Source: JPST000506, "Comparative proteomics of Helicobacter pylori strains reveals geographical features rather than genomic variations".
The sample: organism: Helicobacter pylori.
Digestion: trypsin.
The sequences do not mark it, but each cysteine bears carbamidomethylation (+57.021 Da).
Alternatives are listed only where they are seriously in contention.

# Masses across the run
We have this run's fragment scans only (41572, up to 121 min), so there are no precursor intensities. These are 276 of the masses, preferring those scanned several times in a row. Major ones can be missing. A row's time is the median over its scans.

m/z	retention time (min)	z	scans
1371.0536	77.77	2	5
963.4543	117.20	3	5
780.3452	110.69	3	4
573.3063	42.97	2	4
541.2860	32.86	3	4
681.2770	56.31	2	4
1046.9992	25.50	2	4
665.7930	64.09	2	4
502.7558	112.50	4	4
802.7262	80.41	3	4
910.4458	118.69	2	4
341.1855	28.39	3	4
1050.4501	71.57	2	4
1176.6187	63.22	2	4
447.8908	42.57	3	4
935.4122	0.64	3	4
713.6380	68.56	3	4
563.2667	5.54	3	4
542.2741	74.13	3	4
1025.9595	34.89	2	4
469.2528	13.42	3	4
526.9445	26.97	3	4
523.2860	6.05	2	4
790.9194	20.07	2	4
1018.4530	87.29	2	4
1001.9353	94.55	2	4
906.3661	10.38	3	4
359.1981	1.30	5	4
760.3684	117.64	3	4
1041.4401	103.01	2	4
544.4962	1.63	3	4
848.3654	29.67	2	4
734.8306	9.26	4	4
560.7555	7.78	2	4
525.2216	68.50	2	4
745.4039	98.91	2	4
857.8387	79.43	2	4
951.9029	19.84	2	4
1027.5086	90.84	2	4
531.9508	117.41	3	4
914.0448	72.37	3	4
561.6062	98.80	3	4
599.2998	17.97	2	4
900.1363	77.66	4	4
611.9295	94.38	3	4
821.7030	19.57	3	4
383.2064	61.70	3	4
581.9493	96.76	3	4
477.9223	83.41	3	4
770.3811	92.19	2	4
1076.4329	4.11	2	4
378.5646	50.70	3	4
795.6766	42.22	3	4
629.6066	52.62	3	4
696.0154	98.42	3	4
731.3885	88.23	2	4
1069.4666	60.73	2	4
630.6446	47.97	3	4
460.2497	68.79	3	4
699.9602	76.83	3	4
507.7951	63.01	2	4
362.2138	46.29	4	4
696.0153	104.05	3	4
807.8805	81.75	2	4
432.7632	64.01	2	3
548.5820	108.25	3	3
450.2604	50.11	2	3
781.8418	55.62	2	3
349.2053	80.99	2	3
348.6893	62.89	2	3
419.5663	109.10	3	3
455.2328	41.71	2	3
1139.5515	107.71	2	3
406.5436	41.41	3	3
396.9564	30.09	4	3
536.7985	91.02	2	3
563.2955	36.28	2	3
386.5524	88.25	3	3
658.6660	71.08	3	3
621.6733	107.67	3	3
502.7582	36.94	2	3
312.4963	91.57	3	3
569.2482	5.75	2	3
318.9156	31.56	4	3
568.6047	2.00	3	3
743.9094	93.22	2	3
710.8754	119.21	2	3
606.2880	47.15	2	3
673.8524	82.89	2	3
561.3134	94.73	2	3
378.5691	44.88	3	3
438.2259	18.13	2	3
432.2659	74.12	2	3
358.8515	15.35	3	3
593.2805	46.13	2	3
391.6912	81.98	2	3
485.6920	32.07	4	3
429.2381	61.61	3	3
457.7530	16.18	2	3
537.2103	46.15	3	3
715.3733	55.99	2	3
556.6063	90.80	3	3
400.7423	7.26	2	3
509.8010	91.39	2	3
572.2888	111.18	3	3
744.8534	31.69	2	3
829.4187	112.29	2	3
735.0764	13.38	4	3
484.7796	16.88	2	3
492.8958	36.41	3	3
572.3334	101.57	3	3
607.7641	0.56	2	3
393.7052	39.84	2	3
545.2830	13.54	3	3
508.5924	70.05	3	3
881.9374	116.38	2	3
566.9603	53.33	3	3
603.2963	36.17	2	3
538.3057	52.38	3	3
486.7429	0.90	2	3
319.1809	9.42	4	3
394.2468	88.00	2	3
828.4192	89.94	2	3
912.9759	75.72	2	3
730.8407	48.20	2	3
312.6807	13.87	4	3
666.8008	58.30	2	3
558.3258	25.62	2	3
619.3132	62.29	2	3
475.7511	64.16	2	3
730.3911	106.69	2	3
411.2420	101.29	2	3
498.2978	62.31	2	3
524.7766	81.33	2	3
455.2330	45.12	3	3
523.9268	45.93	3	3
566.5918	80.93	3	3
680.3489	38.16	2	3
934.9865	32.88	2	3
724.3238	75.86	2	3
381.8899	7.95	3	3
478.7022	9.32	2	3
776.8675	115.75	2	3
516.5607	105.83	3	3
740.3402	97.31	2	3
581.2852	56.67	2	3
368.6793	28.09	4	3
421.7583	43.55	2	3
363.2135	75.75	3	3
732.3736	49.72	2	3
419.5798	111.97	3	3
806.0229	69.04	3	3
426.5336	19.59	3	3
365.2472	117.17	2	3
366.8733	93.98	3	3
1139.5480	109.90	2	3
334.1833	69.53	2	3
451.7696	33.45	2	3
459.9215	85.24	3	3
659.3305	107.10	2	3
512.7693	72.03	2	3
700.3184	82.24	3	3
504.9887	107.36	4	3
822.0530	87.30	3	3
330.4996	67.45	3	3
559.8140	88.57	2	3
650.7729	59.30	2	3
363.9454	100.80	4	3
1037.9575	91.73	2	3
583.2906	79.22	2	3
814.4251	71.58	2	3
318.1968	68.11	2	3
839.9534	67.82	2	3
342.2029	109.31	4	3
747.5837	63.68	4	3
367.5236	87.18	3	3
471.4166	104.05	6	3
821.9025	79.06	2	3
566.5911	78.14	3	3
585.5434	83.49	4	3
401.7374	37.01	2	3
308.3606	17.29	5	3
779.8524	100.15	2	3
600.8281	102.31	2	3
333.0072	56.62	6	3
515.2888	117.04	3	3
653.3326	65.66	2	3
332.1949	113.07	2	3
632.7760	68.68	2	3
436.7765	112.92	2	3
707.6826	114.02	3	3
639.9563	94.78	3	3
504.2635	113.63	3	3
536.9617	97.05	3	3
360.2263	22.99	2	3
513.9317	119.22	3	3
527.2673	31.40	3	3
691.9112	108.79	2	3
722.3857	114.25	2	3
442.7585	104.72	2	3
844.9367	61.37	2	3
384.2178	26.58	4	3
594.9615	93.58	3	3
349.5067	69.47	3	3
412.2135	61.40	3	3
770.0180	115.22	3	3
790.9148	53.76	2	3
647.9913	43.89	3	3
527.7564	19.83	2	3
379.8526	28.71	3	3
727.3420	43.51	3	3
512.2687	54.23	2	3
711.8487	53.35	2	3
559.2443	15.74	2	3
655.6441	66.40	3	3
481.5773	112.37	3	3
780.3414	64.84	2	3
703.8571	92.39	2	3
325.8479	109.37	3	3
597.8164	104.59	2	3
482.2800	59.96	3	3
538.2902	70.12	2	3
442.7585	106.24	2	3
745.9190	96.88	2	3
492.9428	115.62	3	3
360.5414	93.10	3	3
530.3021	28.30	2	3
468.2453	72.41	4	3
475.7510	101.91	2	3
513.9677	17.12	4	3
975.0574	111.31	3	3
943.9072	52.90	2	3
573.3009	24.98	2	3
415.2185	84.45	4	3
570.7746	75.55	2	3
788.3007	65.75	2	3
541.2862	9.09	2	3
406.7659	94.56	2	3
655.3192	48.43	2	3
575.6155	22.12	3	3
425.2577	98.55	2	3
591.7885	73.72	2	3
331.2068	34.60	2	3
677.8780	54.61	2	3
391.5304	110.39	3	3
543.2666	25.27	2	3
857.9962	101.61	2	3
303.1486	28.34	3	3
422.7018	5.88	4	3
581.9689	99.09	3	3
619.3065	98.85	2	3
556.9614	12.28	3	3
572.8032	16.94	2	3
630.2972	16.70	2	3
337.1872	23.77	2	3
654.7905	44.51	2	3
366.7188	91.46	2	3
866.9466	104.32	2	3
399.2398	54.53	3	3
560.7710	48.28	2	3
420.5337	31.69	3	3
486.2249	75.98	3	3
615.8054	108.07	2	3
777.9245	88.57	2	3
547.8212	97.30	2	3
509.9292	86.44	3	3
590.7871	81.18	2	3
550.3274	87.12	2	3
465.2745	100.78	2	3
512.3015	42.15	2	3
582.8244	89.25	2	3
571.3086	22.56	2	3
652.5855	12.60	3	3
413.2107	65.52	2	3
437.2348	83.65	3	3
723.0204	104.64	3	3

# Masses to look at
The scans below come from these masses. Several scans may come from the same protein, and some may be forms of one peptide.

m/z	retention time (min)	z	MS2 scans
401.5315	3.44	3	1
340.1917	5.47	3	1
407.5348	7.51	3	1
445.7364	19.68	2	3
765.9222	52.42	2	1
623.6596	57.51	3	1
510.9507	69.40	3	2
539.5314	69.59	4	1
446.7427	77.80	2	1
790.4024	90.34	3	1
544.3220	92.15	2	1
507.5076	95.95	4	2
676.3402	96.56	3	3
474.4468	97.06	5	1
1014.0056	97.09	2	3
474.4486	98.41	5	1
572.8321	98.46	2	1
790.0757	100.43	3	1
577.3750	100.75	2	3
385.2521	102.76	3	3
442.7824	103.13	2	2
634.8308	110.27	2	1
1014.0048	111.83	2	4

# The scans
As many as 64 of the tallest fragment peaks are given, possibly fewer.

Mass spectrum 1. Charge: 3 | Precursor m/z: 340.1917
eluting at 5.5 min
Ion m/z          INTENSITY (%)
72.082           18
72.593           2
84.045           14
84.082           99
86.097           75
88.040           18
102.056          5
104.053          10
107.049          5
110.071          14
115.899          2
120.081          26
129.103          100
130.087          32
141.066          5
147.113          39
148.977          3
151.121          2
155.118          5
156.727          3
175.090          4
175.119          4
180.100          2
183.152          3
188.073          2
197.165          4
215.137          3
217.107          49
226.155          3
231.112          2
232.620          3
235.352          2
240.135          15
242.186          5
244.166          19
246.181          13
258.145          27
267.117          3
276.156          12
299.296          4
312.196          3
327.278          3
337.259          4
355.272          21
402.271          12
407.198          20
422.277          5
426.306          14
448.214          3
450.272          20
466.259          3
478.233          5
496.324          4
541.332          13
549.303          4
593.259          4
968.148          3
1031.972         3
Matched peaks: {"147.113": "y1 +K", "276.156": "y2 +E", "407.198": "y3 +M", "478.233": "y4 +A", "593.259": "y5 +D", "242.186": "b2 +KL", "355.272": "b3 +I", "426.306": "b4 +A", "541.332": "b5 +D", "129.103": "y1-H2O", "130.087": "y1-NH3", "258.145": "y2-H2O", "337.259": "b3-H2O", "327.278": "a3", "84.045": "immonium E-H2O", "84.082": "immonium K-NH3", "86.097": "immonium L/I", "88.040": "immonium D", "102.056": "immonium E", "104.053": "immonium M"}
Match: KLIADAMEK
How sure: firm, 99%

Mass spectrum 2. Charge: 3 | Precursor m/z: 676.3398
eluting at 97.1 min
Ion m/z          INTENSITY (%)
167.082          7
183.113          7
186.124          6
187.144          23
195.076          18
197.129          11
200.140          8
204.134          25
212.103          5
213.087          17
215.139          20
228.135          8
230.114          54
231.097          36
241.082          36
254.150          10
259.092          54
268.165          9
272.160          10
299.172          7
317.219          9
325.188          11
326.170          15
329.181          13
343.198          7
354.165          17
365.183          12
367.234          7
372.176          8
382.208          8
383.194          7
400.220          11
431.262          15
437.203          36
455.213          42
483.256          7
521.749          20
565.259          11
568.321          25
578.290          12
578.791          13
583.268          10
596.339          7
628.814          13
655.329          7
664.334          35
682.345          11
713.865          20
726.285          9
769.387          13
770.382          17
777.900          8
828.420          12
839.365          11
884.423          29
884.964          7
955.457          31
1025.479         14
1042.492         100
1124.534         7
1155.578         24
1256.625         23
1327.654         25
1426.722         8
Matched peaks: {"204.134": "y2 +GK", "317.219": "y3 +I", "431.262": "y4 +N", "568.321": "y5 +H", "770.382": "y7 +SD", "884.423": "y8 +N", "955.457": "y9 +A", "1042.492": "y10 +S", "521.749": "y10^2+", "1155.578": "y11 +I", "578.290": "y11^2+", "1256.625": "y12 +T", "628.814": "y12^2+", "1327.654": "y13 +A", "664.334": "y13^2+", "1426.722": "y14 +V", "713.865": "y14^2+", "777.900": "y15^2+ +Q", "828.420": "y16^2+ +T", "884.964": "y17^2+ +I", "259.092": "b2 +EE", "372.176": "b3 +I", "186.124": "y2-H2O", "655.329": "y13-H2O^2+", "769.387": "y15-NH3^2+", "241.082": "b2-H2O", "354.165": "b3-H2O", "455.213": "b4-H2O", "583.268": "b5-H2O", "682.345": "b6-H2O", "231.097": "a2", "187.144": "internal IT-CO", "197.129": "internal IT-H2O", "200.140": "internal QV-CO", "212.103": "internal TQ-H2O", "215.139": "internal IT", "228.135": "internal QV", "230.114": "internal TQ", "254.150": "internal VAT-H2O", "272.160": "internal VAT", "299.172": "internal QVA", "325.188": "internal ITQ-H2O", "329.181": "internal TQV", "343.198": "internal ITQ", "400.220": "internal TQVA", "578.791": "y11^2+ M+1"}
Match: EEITQVATISANSDHNIGK
How sure: firm, 99%

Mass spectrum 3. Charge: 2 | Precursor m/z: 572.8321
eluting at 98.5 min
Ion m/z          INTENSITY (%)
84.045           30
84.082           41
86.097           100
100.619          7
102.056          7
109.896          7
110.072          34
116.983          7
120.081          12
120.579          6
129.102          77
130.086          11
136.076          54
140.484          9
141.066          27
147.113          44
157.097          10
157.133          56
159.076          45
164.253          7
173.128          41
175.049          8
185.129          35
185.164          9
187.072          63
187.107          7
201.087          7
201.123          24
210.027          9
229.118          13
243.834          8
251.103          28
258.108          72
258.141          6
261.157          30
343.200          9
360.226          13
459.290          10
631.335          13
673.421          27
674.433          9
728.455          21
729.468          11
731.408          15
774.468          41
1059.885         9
Matched peaks: {"147.113": "y1 +K", "261.157": "y2 +N", "360.226": "y3 +V", "459.290": "y4 +V", "673.421": "y6 +TL", "774.468": "y7 +T", "187.072": "b2 +GE", "258.108": "b3 +A", "129.102": "y1-H2O", "130.086": "y1-NH3", "343.200": "y3-NH3", "159.076": "a2", "157.133": "internal AL-CO", "185.129": "internal AL", "201.087": "internal EA", "84.045": "immonium E-H2O", "84.082": "immonium K-NH3", "86.097": "immonium L/I", "102.056": "immonium E"}
Match: GEALTTLVVNK
How sure: firm, 99%

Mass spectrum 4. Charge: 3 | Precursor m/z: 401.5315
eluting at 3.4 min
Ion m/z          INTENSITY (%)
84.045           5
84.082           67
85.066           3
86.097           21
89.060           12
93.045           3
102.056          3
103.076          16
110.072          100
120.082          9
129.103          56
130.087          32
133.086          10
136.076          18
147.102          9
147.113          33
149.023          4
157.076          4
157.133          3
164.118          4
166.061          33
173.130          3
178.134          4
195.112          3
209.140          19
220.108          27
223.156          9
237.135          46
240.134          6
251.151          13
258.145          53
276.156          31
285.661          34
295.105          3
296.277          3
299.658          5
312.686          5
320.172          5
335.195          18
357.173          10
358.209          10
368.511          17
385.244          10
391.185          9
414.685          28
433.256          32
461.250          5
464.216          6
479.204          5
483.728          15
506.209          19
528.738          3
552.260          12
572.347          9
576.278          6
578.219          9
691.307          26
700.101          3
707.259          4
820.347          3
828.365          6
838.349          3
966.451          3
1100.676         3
Matched peaks: {"147.113": "y1 +K", "276.156": "y2 +E", "391.185": "y3 +D", "506.209": "y4 +D", "966.451": "y8", "483.728": "y8^2+", "552.260": "y9^2+ +H", "368.511": "y9^3+", "237.135": "b2 +VH", "464.216": "b8^2+", "528.738": "b9^2+ +E", "129.103": "y1-H2O", "130.087": "y1-NH3", "258.145": "y2-H2O", "209.140": "a2", "223.156": "internal HL-CO", "251.151": "internal HL", "461.250": "internal HLN(-nh3)L", "84.045": "immonium E-H2O", "84.082": "immonium K-NH3", "86.097": "immonium L/I", "102.056": "immonium E", "110.072": "immonium H"}
Match: VHLN(-nh3)LHDDEK
How sure: fair, 70%

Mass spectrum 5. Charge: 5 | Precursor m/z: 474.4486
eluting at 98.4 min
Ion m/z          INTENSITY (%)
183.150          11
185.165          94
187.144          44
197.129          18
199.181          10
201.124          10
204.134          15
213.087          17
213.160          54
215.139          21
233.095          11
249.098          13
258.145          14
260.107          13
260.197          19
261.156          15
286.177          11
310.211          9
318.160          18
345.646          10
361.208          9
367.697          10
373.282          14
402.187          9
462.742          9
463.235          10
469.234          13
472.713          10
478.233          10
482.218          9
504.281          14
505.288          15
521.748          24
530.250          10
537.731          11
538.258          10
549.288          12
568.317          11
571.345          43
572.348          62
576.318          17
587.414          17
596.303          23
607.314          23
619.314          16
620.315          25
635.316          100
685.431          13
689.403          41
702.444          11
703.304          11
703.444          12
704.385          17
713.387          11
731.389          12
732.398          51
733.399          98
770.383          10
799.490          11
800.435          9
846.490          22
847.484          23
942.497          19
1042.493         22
Compared with scan 2, the neutral mass is about 341.21 Da heavier. Recurring here: that scan's y2, y5, y7, y10 and y10^2+. Shifted by that mass: scan 2's b3 to 713.387 (b7 here).
Matched peaks: {"204.134": "y2 +GK", "568.317": "y5 +HNI", "770.383": "y7 +SD", "478.233": "y9^2+ +AN", "1042.493": "y10 +S", "521.748": "y10^2+", "713.387": "b7", "942.497": "b9 +TQ", "607.314": "b12^2+ +VAT", "469.234": "y9-H2O^2+", "462.742": "b9-H2O^2+", "463.235": "b9-NH3^2+"}
Match: VGGKEEITQVATISANSDHNIGK
How sure: good, 90%

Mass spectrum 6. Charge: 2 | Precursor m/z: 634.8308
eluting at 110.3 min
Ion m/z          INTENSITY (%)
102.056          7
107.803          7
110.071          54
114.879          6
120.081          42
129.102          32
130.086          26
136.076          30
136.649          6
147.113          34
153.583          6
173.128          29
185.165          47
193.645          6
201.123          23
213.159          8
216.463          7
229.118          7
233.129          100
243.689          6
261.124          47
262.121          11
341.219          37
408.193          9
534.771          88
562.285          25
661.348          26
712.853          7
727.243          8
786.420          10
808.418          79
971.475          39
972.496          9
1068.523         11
Matched peaks: {"147.113": "y1 +K", "562.285": "y5", "661.348": "y6 +V", "971.475": "y8 +YF", "1068.523": "y9 +P", "534.771": "y9^2+", "201.123": "b2 +LS", "808.418": "b7", "129.102": "y1-H2O", "130.086": "y1-NH3", "173.128": "a2", "233.129": "internal PY-CO", "261.124": "internal PY", "408.193": "internal PYF", "102.056": "immonium E", "120.081": "immonium F", "136.076": "immonium Y"}
Match: LSPYFVTNAEK
How sure: firm, 99%

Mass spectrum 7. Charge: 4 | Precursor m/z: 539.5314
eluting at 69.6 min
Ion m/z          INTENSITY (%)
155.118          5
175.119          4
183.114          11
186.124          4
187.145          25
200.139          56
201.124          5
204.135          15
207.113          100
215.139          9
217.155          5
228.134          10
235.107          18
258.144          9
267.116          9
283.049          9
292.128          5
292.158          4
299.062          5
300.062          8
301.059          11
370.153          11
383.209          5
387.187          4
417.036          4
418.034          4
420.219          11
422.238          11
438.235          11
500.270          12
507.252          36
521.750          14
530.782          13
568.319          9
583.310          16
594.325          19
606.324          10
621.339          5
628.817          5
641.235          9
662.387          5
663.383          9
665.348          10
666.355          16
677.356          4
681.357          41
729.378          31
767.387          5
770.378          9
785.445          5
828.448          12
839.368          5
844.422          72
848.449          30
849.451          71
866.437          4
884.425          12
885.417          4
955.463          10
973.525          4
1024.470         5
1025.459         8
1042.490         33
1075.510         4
Compared with scan 2, this peptide measures about 128.10 Da heavier. Recurring here: scan 2's y2, y5, y7, y8, y9, y10, y10^2+ and y12^2+. Shifted by that mass: scan 2's b2 to 387.187 (b3 here), b3 to 500.270 (b4 here).
Matched peaks: {"204.135": "y2 +GK", "568.319": "y5 +HNI", "770.378": "y7 +SD", "884.425": "y8 +N", "955.463": "y9 +A", "1042.490": "y10 +S", "521.750": "y10^2+", "628.817": "y12^2+ +TI", "258.144": "b2 +KE", "387.187": "b3 +E", "500.270": "b4 +I", "729.378": "b6 +TQ", "828.448": "b7 +V", "186.124": "y2-H2O", "665.348": "y6-H2O", "1024.470": "y10-H2O", "1025.459": "y10-NH3", "583.310": "b5-H2O", "292.158": "b5-H2O^2+"}
Match: KEEITQVATISANSDHNIGK
How sure: firm, 99%

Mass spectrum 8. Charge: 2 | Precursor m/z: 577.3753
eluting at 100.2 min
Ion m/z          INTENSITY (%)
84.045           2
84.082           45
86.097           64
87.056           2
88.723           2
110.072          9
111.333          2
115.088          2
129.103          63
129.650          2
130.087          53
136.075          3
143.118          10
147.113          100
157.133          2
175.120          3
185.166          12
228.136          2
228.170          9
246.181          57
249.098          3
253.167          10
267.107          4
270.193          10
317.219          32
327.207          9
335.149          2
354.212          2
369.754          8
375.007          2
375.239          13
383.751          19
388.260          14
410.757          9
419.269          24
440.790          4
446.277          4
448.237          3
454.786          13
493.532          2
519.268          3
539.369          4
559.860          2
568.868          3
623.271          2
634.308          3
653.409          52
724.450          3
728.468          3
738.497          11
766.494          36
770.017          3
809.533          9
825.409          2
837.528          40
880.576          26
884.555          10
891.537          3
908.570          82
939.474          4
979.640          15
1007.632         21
Matched peaks: {"147.113": "y1 +K", "246.181": "y2 +V", "317.219": "y3 +A", "388.260": "y4 +A", "728.468": "y7 +LNI", "884.555": "y9 +GV", "270.193": "b2 +LR", "539.369": "b5 +GVL", "653.409": "b6 +N", "327.207": "b6^2+", "766.494": "b7 +I", "383.751": "b7^2+", "837.528": "b8 +A", "419.269": "b8^2+", "908.570": "b9 +A", "454.786": "b9^2+", "1007.632": "b10 +V", "129.103": "y1-H2O", "130.087": "y1-NH3", "228.170": "y2-H2O", "253.167": "b2-NH3", "375.239": "b7-NH3^2+", "410.757": "b8-NH3^2+", "891.537": "b9-NH3", "446.277": "b9-NH3^2+", "738.497": "a7", "809.533": "a8", "880.576": "a9", "979.640": "a10", "568.868": "prec-NH3^2+", "228.136": "internal LN", "84.082": "immonium K-NH3", "86.097": "immonium L/I", "87.056": "immonium N"}
Match: LRGVLNIAAVK
How sure: firm, 99%

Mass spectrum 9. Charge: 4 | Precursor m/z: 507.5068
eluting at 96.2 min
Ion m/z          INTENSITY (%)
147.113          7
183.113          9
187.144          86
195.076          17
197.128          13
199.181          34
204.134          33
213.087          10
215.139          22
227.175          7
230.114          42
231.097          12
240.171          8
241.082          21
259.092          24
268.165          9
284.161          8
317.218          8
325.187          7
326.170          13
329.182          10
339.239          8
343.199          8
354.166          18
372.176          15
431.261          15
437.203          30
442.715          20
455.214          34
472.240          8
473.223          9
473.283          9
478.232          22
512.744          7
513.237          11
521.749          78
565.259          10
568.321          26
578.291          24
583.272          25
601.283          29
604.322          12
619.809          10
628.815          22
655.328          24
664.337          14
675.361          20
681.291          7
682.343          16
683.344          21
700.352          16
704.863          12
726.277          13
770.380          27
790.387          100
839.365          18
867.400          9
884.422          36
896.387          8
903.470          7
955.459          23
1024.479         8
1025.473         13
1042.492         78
The same neutral mass as scan 2, in a different charge state. Shared peaks include scan 2's y7, y8, y9, y10, y10^2+, y11^2+, y12^2+ and y13^2+.
Matched peaks: {"147.113": "y1 +K", "204.134": "y2 +G", "317.218": "y3 +I", "431.261": "y4 +N", "568.321": "y5 +H", "683.344": "y6 +D", "770.380": "y7 +S", "884.422": "y8 +N", "442.715": "y8^2+", "955.459": "y9 +A", "478.232": "y9^2+", "1042.492": "y10 +S", "521.749": "y10^2+", "578.291": "y11^2+ +I", "628.815": "y12^2+ +T", "664.337": "y13^2+ +A", "259.092": "b2 +EE", "372.176": "b3 +I", "473.223": "b4 +T", "601.283": "b5 +Q", "700.352": "b6 +V", "867.400": "y8-NH3", "1024.479": "y10-H2O", "1025.473": "y10-NH3", "512.744": "y10-H2O^2+", "513.237": "y10-NH3^2+", "619.809": "y12-H2O^2+", "655.328": "y13-H2O^2+", "704.863": "y14-H2O^2+", "241.082": "b2-H2O", "354.166": "b3-H2O", "455.214": "b4-H2O", "583.272": "b5-H2O", "682.343": "b6-H2O", "231.097": "a2", "187.144": "internal IT-CO", "197.128": "internal IT-H2O", "215.139": "internal IT", "230.114": "internal TQ", "325.187": "internal ITQ-H2O", "329.182": "internal TQV", "343.199": "internal ITQ", "472.240": "internal EITQ"}
Match: EEITQVATISANSDHNIGK
How sure: firm, 99%

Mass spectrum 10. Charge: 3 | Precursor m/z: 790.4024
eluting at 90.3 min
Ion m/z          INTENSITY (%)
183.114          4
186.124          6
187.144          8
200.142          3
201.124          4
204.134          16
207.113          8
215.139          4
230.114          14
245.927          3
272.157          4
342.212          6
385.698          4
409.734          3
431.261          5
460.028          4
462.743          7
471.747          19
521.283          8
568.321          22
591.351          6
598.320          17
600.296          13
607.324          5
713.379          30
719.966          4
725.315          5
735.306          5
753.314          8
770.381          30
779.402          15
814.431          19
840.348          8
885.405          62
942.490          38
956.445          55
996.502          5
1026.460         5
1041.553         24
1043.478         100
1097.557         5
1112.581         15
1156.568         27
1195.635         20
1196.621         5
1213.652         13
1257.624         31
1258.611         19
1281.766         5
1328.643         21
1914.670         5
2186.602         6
Relative to scan 5, the neutral mass is about 0.98 Da heavier. Recurring here: that scan's b7, b9, b12^2+, y2, y5 and y7. Shifted by that mass: scan 5's y10 to 1043.478.
Matched peaks: {"204.134": "y2 +GK", "431.261": "y4 +NI", "568.321": "y5 +H", "770.381": "y7 +SD", "385.698": "y7^2+", "885.405": "y8 +N(deam)", "956.445": "y9 +A", "1043.478": "y10 +S", "1156.568": "y11 +I", "1257.624": "y12 +T", "1328.643": "y13 +A", "342.212": "b4", "600.296": "b6 +EE", "713.379": "b7 +I", "814.431": "b8 +T", "942.490": "b9 +Q", "471.747": "b9^2+", "1041.553": "b10 +V", "521.283": "b10^2+", "1112.581": "b11 +A", "1213.652": "b12 +T", "607.324": "b12^2+", "1026.460": "y10-NH3", "462.743": "b9-H2O^2+", "1195.635": "b12-H2O", "1196.621": "b12-NH3", "598.320": "b12-H2O^2+", "186.124": "a3", "183.114": "internal IS-H2O", "187.144": "internal IT-CO", "201.124": "internal IS", "215.139": "internal IT", "230.114": "internal TQ"}
Match: VGGKEEITQVATISAN(deam)SDHNIGK
How sure: firm, 99%

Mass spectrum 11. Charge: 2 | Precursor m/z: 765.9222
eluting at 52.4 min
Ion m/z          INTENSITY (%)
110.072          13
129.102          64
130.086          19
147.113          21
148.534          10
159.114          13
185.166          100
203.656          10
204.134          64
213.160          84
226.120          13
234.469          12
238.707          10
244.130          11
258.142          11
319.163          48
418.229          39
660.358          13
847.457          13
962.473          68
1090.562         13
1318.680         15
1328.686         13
Matched peaks: {"147.113": "y1 +K", "204.134": "y2 +G", "319.163": "y3 +D", "418.229": "y4 +V", "847.457": "y8", "962.473": "y9 +D", "1090.562": "y10 +K", "1318.680": "y12 +ID", "213.160": "b2 +IV", "129.102": "y1-H2O", "130.086": "y1-NH3", "185.166": "a2", "244.130": "internal DK"}
Match: IVIDKDNTTIVDGK
How sure: firm, 99%

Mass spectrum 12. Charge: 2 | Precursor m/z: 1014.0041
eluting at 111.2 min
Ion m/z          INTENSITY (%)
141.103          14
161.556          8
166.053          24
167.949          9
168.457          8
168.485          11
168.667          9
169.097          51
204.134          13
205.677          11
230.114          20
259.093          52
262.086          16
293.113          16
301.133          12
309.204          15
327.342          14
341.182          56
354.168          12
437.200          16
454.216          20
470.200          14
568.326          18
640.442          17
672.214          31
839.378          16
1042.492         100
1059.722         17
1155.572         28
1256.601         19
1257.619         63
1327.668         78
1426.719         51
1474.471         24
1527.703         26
The same neutral mass as scan 2, in a different charge state, but 14 min later. Shared peaks include scan 2's b2, y2, y5, y10, y11, y12, y13 and y14.
Matched peaks: {"204.134": "y2 +GK", "568.326": "y5 +HNI", "1042.492": "y10", "1155.572": "y11 +I", "1256.601": "y12 +T", "1327.668": "y13 +A", "1426.719": "y14 +V", "259.093": "b2 +EE", "1257.619": "b12", "354.168": "b3-H2O", "230.114": "internal TQ"}
Match: EEITQVATISANSDHNIGK
How sure: firm, 99%

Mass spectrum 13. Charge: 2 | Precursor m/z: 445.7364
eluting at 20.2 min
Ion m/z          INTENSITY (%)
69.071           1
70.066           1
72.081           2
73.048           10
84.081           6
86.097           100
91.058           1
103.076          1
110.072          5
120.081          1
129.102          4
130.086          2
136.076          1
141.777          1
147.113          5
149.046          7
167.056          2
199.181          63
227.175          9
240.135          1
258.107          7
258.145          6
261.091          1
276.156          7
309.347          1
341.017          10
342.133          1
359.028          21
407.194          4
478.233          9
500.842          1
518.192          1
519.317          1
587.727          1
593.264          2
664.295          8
Relative to scan 1, the neutral mass is about 128.10 Da lighter. Recurring here: scan 1's y1, y2, y3, y4 and y5. Moved by the same mass: scan 1's b3 to 227.175 (b2 here).
Matched peaks: {"147.113": "y1 +K", "276.156": "y2 +E", "407.194": "y3 +M", "478.233": "y4 +A", "593.264": "y5 +D", "664.295": "y6 +A", "227.175": "b2 +LI", "129.102": "y1-H2O", "130.086": "y1-NH3", "258.145": "y2-H2O", "199.181": "a2", "258.107": "internal ADA", "261.091": "internal ME", "84.081": "immonium K-NH3", "86.097": "immonium L/I"}
Match: LIADAMEK
How sure: firm, 99%

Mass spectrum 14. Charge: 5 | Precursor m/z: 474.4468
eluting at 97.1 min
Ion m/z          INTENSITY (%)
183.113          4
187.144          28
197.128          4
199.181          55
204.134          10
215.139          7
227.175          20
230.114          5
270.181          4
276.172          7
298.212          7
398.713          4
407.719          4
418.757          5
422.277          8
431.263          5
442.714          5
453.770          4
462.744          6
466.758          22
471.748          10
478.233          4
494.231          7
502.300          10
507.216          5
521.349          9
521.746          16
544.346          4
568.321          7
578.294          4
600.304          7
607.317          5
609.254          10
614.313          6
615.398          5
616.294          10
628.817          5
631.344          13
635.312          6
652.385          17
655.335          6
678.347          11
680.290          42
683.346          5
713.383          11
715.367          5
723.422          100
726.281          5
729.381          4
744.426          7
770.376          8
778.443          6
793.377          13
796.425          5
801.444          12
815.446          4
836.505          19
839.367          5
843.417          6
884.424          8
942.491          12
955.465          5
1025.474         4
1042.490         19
The same precursor as scan 5. Shared peaks include scan 5's b9, b12^2+, y2, y5, y7, y9^2+, y10 and y10^2+.
Matched peaks: {"204.134": "y2 +GK", "431.263": "y4 +NI", "568.321": "y5 +H", "683.346": "y6 +D", "770.376": "y7 +S", "884.424": "y8 +N", "442.714": "y8^2+", "955.465": "y9 +A", "478.233": "y9^2+", "1042.490": "y10 +S", "521.746": "y10^2+", "578.294": "y11^2+ +I", "628.817": "y12^2+ +T", "600.304": "b6", "713.383": "b7 +I", "407.719": "b8^2+ +T", "942.491": "b9 +Q", "471.748": "b9^2+", "607.317": "b12^2+ +VAT", "1025.474": "y10-NH3", "655.335": "y13-H2O^2+", "796.425": "b8-H2O", "398.713": "b8-H2O^2+", "462.744": "b9-H2O^2+"}
Match: VGGKEEITQVATISANSDHNIGK
How sure: firm, 99%
Probably mixed in: LLAMVFKK, charge 2, m/z 475.30; its peaks: b2 227.175, b3 298.212, y3 422.277, y5 652.385, y6 723.422, y7 836.505

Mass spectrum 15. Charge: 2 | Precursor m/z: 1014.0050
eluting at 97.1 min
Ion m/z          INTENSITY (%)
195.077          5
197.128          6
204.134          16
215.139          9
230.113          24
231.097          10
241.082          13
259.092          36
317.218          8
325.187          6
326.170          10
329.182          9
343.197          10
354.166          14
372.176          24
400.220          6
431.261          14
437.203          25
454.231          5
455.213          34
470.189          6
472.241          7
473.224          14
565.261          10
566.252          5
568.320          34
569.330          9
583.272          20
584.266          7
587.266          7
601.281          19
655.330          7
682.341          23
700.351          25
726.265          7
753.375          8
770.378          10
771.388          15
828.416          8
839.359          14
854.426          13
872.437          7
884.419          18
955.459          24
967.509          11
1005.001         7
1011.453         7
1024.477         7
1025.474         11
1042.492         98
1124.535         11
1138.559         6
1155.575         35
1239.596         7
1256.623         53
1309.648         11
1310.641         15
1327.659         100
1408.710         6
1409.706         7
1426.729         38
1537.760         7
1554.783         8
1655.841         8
Same precursor as scan 12, but 14 min earlier. Shared peaks include that scan's b2, y2, y5, y10, y11, y12, y13 and y14.
Matched peaks: {"204.134": "y2 +GK", "317.218": "y3 +I", "431.261": "y4 +N", "568.320": "y5 +H", "770.378": "y7 +SD", "884.419": "y8 +N", "955.459": "y9 +A", "1042.492": "y10 +S", "1155.575": "y11 +I", "1256.623": "y12 +T", "1327.659": "y13 +A", "1426.729": "y14 +V", "1554.783": "y15 +Q", "1655.841": "y16 +T", "828.416": "y16^2+", "259.092": "b2 +EE", "372.176": "b3 +I", "473.224": "b4 +T", "601.281": "b5 +Q", "700.351": "b6 +V", "771.388": "b7 +A", "872.437": "b8 +T", "1024.477": "y10-H2O", "1239.596": "y12-NH3", "1309.648": "y13-H2O", "1310.641": "y13-NH3", "655.330": "y13-H2O^2+", "1408.710": "y14-H2O", "1409.706": "y14-NH3", "1537.760": "y15-NH3", "241.082": "b2-H2O", "354.166": "b3-H2O", "455.213": "b4-H2O", "583.272": "b5-H2O", "682.341": "b6-H2O", "753.375": "b7-H2O", "854.426": "b8-H2O", "967.509": "b9-H2O", "231.097": "a2", "1005.001": "prec-H2O^2+", "197.128": "internal IT-H2O", "215.139": "internal IT", "230.113": "internal TQ", "325.187": "internal ITQ-H2O", "329.182": "internal TQV", "343.197": "internal ITQ", "400.220": "internal TQVA", "472.241": "internal EITQ"}
Match: EEITQVATISANSDHNIGK
How sure: firm, 99%

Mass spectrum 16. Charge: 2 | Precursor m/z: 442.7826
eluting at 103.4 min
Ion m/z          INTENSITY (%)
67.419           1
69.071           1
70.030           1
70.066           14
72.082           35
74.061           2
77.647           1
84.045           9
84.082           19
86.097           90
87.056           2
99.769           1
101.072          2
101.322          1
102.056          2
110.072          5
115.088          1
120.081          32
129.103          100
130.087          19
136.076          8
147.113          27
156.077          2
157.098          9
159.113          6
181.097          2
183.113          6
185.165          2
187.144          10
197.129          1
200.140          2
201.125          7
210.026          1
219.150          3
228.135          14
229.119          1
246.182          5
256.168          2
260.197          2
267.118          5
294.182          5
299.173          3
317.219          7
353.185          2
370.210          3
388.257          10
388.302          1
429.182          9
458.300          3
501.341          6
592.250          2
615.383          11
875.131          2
Relative to scan 8, the neutral mass is about 269.19 Da lighter. The peaks in common include that scan's y1, y2, y3 and y4. Shifted by that mass: that scan's y9 to 615.383 (y6 here).
Matched peaks: {"147.113": "y1 +K", "246.182": "y2 +V", "317.219": "y3 +A", "388.257": "y4 +A", "501.341": "y5 +I", "615.383": "y6 +N", "157.098": "b2 +GV", "130.087": "y1-NH3", "129.103": "a2", "200.140": "internal LN-CO", "228.135": "internal LN", "256.168": "internal IAA", "299.173": "internal NIA", "370.210": "internal NIAA", "72.082": "immonium V", "84.082": "immonium K-NH3", "86.097": "immonium L/I", "87.056": "immonium N"}
Match: GVLNIAAVK
How sure: firm, 99%

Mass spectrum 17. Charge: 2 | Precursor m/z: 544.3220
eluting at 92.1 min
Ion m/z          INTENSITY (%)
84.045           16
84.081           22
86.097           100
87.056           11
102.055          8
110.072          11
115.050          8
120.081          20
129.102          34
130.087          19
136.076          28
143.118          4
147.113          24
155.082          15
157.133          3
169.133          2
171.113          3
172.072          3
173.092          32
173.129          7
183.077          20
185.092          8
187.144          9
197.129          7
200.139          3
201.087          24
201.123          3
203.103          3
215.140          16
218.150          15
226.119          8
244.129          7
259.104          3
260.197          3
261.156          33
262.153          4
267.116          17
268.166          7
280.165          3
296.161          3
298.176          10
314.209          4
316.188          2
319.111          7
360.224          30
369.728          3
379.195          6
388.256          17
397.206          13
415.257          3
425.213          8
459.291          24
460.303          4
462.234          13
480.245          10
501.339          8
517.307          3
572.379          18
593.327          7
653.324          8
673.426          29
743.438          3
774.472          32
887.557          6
Against scan 3, the neutral mass is about 57.02 Da lighter. The peaks in common include that scan's y1, y2, y3, y4, y6 and y7. Shifted by that mass: that scan's b3 to 201.087 (b2 here).
Matched peaks: {"147.113": "y1 +K", "261.156": "y2 +N", "360.224": "y3 +V", "459.291": "y4 +V", "572.379": "y5 +L", "673.426": "y6 +T", "774.472": "y7 +T", "887.557": "y8 +L", "201.087": "b2 +EA", "129.102": "y1-H2O", "130.087": "y1-NH3", "244.129": "y2-NH3", "183.077": "b2-H2O", "296.161": "b3-H2O", "397.206": "b4-H2O", "102.055": "a1", "173.092": "a2", "185.092": "internal TT-H2O", "187.144": "internal LT-CO", "197.129": "internal LT-H2O", "203.103": "internal TT", "215.140": "internal LT", "298.176": "internal LTT-H2O", "314.209": "internal TLV", "316.188": "internal LTT", "415.257": "internal TTLV", "84.045": "immonium E-H2O", "84.081": "immonium K-NH3", "86.097": "immonium L/I", "87.056": "immonium N"}
Match: EALTTLVVNK
How sure: firm, 99%

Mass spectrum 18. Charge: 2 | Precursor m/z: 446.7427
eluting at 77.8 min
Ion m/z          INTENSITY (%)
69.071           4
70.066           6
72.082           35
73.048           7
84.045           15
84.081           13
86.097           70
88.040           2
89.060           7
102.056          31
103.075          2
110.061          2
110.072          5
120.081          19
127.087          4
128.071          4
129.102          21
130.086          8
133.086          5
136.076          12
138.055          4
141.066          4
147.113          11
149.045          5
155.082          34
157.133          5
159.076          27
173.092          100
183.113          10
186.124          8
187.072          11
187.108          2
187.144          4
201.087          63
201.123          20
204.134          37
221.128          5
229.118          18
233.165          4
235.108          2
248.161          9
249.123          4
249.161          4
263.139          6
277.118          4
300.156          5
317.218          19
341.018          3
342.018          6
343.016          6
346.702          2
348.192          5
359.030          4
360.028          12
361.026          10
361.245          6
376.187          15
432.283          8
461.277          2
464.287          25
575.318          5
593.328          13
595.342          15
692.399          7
Matched peaks: {"147.113": "y1 +K", "204.134": "y2 +G", "317.218": "y3 +L", "464.287": "y4 +F", "593.328": "y5 +E", "692.399": "y6 +V", "346.702": "y6^2+", "201.087": "b2 +AE", "300.156": "b3 +V", "129.102": "y1-H2O", "130.086": "y1-NH3", "186.124": "y2-H2O", "187.108": "y2-NH3", "575.318": "y5-H2O", "173.092": "a2", "201.123": "internal EV-CO", "229.118": "internal EV", "249.123": "internal EF-CO", "277.118": "internal EF", "376.187": "internal VEF", "72.082": "immonium V", "84.045": "immonium E-H2O", "84.081": "immonium K-NH3", "86.097": "immonium L/I", "102.056": "immonium E", "120.081": "immonium F"}
Match: AEVEFLGK
How sure: firm, 99%

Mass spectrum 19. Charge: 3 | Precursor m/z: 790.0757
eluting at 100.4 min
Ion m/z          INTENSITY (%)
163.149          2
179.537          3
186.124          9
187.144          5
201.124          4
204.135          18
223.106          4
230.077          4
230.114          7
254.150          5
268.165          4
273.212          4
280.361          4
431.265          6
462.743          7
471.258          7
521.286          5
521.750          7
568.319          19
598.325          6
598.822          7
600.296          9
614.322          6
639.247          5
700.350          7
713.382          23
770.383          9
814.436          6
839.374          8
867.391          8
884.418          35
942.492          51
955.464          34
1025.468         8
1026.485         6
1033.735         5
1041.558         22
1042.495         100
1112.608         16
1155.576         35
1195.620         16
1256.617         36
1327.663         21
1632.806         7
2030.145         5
Same neutral mass as scan 5, in a different charge state, but 2 min later. The peaks in common include scan 5's b7, b9, y2, y5, y7, y10 and y10^2+.
Matched peaks: {"204.135": "y2 +GK", "431.265": "y4 +NI", "568.319": "y5 +H", "770.383": "y7 +SD", "884.418": "y8 +N", "955.464": "y9 +A", "1042.495": "y10 +S", "521.750": "y10^2+", "1155.576": "y11 +I", "1256.617": "y12 +T", "1327.663": "y13 +A", "471.258": "b5", "600.296": "b6 +E", "713.382": "b7 +I", "814.436": "b8 +T", "942.492": "b9 +Q", "1041.558": "b10 +V", "521.286": "b10^2+", "1112.608": "b11 +A", "1026.485": "b20^2+", "867.391": "y8-NH3", "1025.468": "y10-NH3", "462.743": "b9-H2O^2+", "1195.620": "b12-H2O", "598.325": "b12-H2O^2+", "598.822": "b12-NH3^2+", "186.124": "a3", "201.124": "internal IS", "230.114": "internal TQ"}
Match: VGGKEEITQVATISANSDHNIGK
How sure: firm, 99%

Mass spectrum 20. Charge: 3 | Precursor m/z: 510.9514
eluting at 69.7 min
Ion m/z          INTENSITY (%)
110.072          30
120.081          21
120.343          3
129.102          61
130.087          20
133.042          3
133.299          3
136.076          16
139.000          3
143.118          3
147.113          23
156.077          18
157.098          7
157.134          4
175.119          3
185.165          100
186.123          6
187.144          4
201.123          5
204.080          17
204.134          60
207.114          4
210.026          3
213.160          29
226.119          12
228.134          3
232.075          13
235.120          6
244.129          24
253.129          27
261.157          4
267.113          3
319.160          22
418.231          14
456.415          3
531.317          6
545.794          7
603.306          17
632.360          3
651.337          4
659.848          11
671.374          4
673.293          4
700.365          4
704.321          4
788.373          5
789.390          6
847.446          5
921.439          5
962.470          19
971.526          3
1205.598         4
The same neutral mass as scan 11, in a different charge state, but 17 min later. Recurring here: that scan's b2, y1, y2, y3, y4, y8 and y9.
Matched peaks: {"147.113": "y1 +K", "204.134": "y2 +G", "319.160": "y3 +D", "418.231": "y4 +V", "531.317": "y5 +I", "632.360": "y6 +T", "847.446": "y8 +NT", "962.470": "y9 +D", "545.794": "y10^2+ +K", "1205.598": "y11 +D", "603.306": "y11^2+", "659.848": "y12^2+ +I", "213.160": "b2 +IV", "129.102": "y1-H2O", "130.087": "y1-NH3", "186.123": "y2-H2O", "651.337": "y12-NH3^2+", "700.365": "y13-H2O^2+", "185.165": "a2", "244.129": "internal DK"}
Match: IVIDKDNTTIVDGK
How sure: firm, 99%

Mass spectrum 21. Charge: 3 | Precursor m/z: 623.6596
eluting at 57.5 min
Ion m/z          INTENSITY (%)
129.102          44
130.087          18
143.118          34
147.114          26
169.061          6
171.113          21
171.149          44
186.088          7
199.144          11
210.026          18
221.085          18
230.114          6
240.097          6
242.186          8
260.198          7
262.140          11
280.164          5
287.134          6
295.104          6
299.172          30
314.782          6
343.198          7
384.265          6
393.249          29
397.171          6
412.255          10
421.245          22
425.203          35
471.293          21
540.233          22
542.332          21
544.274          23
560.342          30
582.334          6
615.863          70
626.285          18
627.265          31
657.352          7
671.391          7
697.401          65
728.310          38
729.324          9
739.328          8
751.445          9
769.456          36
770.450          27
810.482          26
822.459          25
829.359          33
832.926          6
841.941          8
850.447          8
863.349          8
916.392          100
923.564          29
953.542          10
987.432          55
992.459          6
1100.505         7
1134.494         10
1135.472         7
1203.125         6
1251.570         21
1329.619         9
Matched peaks: {"147.114": "y1 +K", "262.140": "y2 +D", "425.203": "y3 +Y", "540.233": "y4 +D", "627.265": "y5 +S", "728.310": "y6 +T", "829.359": "y7 +T", "916.392": "y8 +S", "987.432": "y9 +A", "1100.505": "y10 +I", "1329.619": "y12 +TQ", "171.113": "b2 +VA", "299.172": "b3 +Q", "412.255": "b4 +I", "769.456": "b7 +KTQ", "129.102": "y1-H2O", "130.087": "y1-NH3", "751.445": "b7-H2O", "143.118": "a2", "230.114": "internal TQ", "242.186": "internal IK", "343.198": "internal TQI", "471.293": "internal QIKT"}
Match: VAQIKTQIASTTSDYDK
How sure: firm, 99%

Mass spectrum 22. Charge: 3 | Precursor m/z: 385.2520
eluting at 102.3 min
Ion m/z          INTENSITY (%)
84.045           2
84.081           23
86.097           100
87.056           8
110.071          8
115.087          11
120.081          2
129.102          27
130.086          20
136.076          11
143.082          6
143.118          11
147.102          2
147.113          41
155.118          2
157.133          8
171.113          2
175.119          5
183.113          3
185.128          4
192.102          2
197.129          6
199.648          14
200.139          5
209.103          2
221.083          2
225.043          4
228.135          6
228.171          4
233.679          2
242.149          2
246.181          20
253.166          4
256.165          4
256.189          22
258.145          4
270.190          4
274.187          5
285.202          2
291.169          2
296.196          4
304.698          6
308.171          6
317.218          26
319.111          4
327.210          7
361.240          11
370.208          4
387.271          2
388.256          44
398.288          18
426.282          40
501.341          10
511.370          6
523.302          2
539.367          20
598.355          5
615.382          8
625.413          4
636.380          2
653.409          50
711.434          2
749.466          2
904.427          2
The same neutral mass as scan 8, in a different charge state, but 2 min later. The peaks in common include scan 8's b2, b5, b6, y1, y2, y3 and y4.
Matched peaks: {"147.113": "y1 +K", "246.181": "y2 +V", "317.218": "y3 +A", "388.256": "y4 +A", "501.341": "y5 +I", "615.382": "y6 +N", "270.190": "b2 +LR", "327.210": "b3 +G", "426.282": "b4 +V", "539.367": "b5 +L", "653.409": "b6 +N", "129.102": "y1-H2O", "130.086": "y1-NH3", "228.171": "y2-H2O", "598.355": "y6-NH3", "711.434": "y7-NH3", "253.166": "b2-NH3", "636.380": "b6-NH3", "749.466": "b7-NH3", "398.288": "a4", "511.370": "a5", "625.413": "a6", "115.087": "internal AA-CO", "143.082": "internal AA", "143.118": "internal AV-CO", "157.133": "internal IA-CO", "171.113": "internal AV", "185.128": "internal IA", "200.139": "internal LN-CO", "228.135": "internal LN", "242.149": "internal AAV", "256.165": "internal IAA", "370.208": "internal NIAA", "84.081": "immonium K-NH3", "86.097": "immonium L/I", "87.056": "immonium N"}
Match: LRGVLNIAAVK
How sure: firm, 99%

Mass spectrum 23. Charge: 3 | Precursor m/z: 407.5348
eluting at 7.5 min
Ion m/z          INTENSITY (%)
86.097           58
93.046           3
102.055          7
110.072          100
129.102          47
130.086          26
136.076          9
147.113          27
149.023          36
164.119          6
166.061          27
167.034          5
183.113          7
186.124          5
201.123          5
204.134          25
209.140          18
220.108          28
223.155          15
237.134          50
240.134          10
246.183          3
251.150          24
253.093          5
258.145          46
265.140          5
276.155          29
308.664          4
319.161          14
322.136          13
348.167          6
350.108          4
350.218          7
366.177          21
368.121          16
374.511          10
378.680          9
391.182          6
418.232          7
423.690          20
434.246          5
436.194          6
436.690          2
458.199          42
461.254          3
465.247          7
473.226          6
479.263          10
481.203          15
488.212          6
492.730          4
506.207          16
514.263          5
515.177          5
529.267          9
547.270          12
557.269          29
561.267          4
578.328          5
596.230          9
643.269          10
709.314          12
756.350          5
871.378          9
Matched peaks: {"147.113": "y1 +K", "276.155": "y2 +E", "391.182": "y3 +D", "506.207": "y4 +D", "643.269": "y5 +H", "322.136": "y5^2+", "756.350": "y6 +L", "378.680": "y6^2+", "871.378": "y7 +N(deam)", "436.194": "y7^2+", "492.730": "y8^2+ +L", "561.267": "y9^2+ +H", "374.511": "y9^3+", "237.134": "b2 +VH", "350.218": "b3 +L", "465.247": "b4 +N(deam)", "578.328": "b5 +L", "473.226": "b8^2+ +HDD", "129.102": "y1-H2O", "130.086": "y1-NH3", "258.145": "y2-H2O", "209.140": "a2", "223.155": "internal HL-CO", "251.150": "internal HL", "253.093": "internal HD", "366.177": "internal HLN(deam)", "368.121": "internal HDD", "479.263": "internal HLN(deam)L", "481.203": "internal N(deam)LHD", "86.097": "immonium L/I", "102.055": "immonium E", "110.072": "immonium H"}
Match: VHLN(deam)LHDDEK
How sure: firm, 99%

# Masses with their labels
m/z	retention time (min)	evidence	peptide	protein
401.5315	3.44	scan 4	VHLN(-nh3)LHDDEK (uncertain)	groEL, if the peptide is right
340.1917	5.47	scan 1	KLIADAMEK	groEL
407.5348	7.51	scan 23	VHLN(deam)LHDDEK	groEL
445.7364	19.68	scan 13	LIADAMEK	groEL
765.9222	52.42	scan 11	IVIDKDNTTIVDGK	groEL
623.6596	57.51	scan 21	VAQIKTQIASTTSDYDK	groEL
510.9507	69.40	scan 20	IVIDKDNTTIVDGK	groEL
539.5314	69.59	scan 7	KEEITQVATISANSDHNIGK	groEL
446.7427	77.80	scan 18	AEVEFLGK	groEL
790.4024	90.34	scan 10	VGGKEEITQVATISAN(deam)SDHNIGK	groEL
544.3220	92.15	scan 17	EALTTLVVNK	groEL
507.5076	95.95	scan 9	EEITQVATISANSDHNIGK	groEL
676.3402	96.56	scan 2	EEITQVATISANSDHNIGK	groEL
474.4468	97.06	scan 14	VGGKEEITQVATISANSDHNIGK	groEL
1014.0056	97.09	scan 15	EEITQVATISANSDHNIGK	groEL
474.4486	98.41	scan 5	VGGKEEITQVATISANSDHNIGK	groEL
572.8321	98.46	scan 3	GEALTTLVVNK	groEL
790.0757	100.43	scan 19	VGGKEEITQVATISANSDHNIGK	groEL
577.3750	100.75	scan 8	LRGVLNIAAVK	groEL
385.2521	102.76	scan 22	LRGVLNIAAVK	groEL
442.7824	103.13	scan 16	GVLNIAAVK	groEL
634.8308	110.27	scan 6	LSPYFVTNAEK	groEL
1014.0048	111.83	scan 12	EEITQVATISANSDHNIGK	groEL

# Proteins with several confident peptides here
- Scans 1, 2, 3, 5, 6, 7, 8, 9, 10, 11, 12, 13, 14, 15, 16, 17, 18, 19, 20, 21, 22 and 23: 14 peptides of Chaperonin GroEL (groEL, P42383). These scans cover residues 137-167, 199-209, 255-276, 311-318, 322-335, 345-361 and 425-434 of its 546 residues. Scan 4 may belong here too.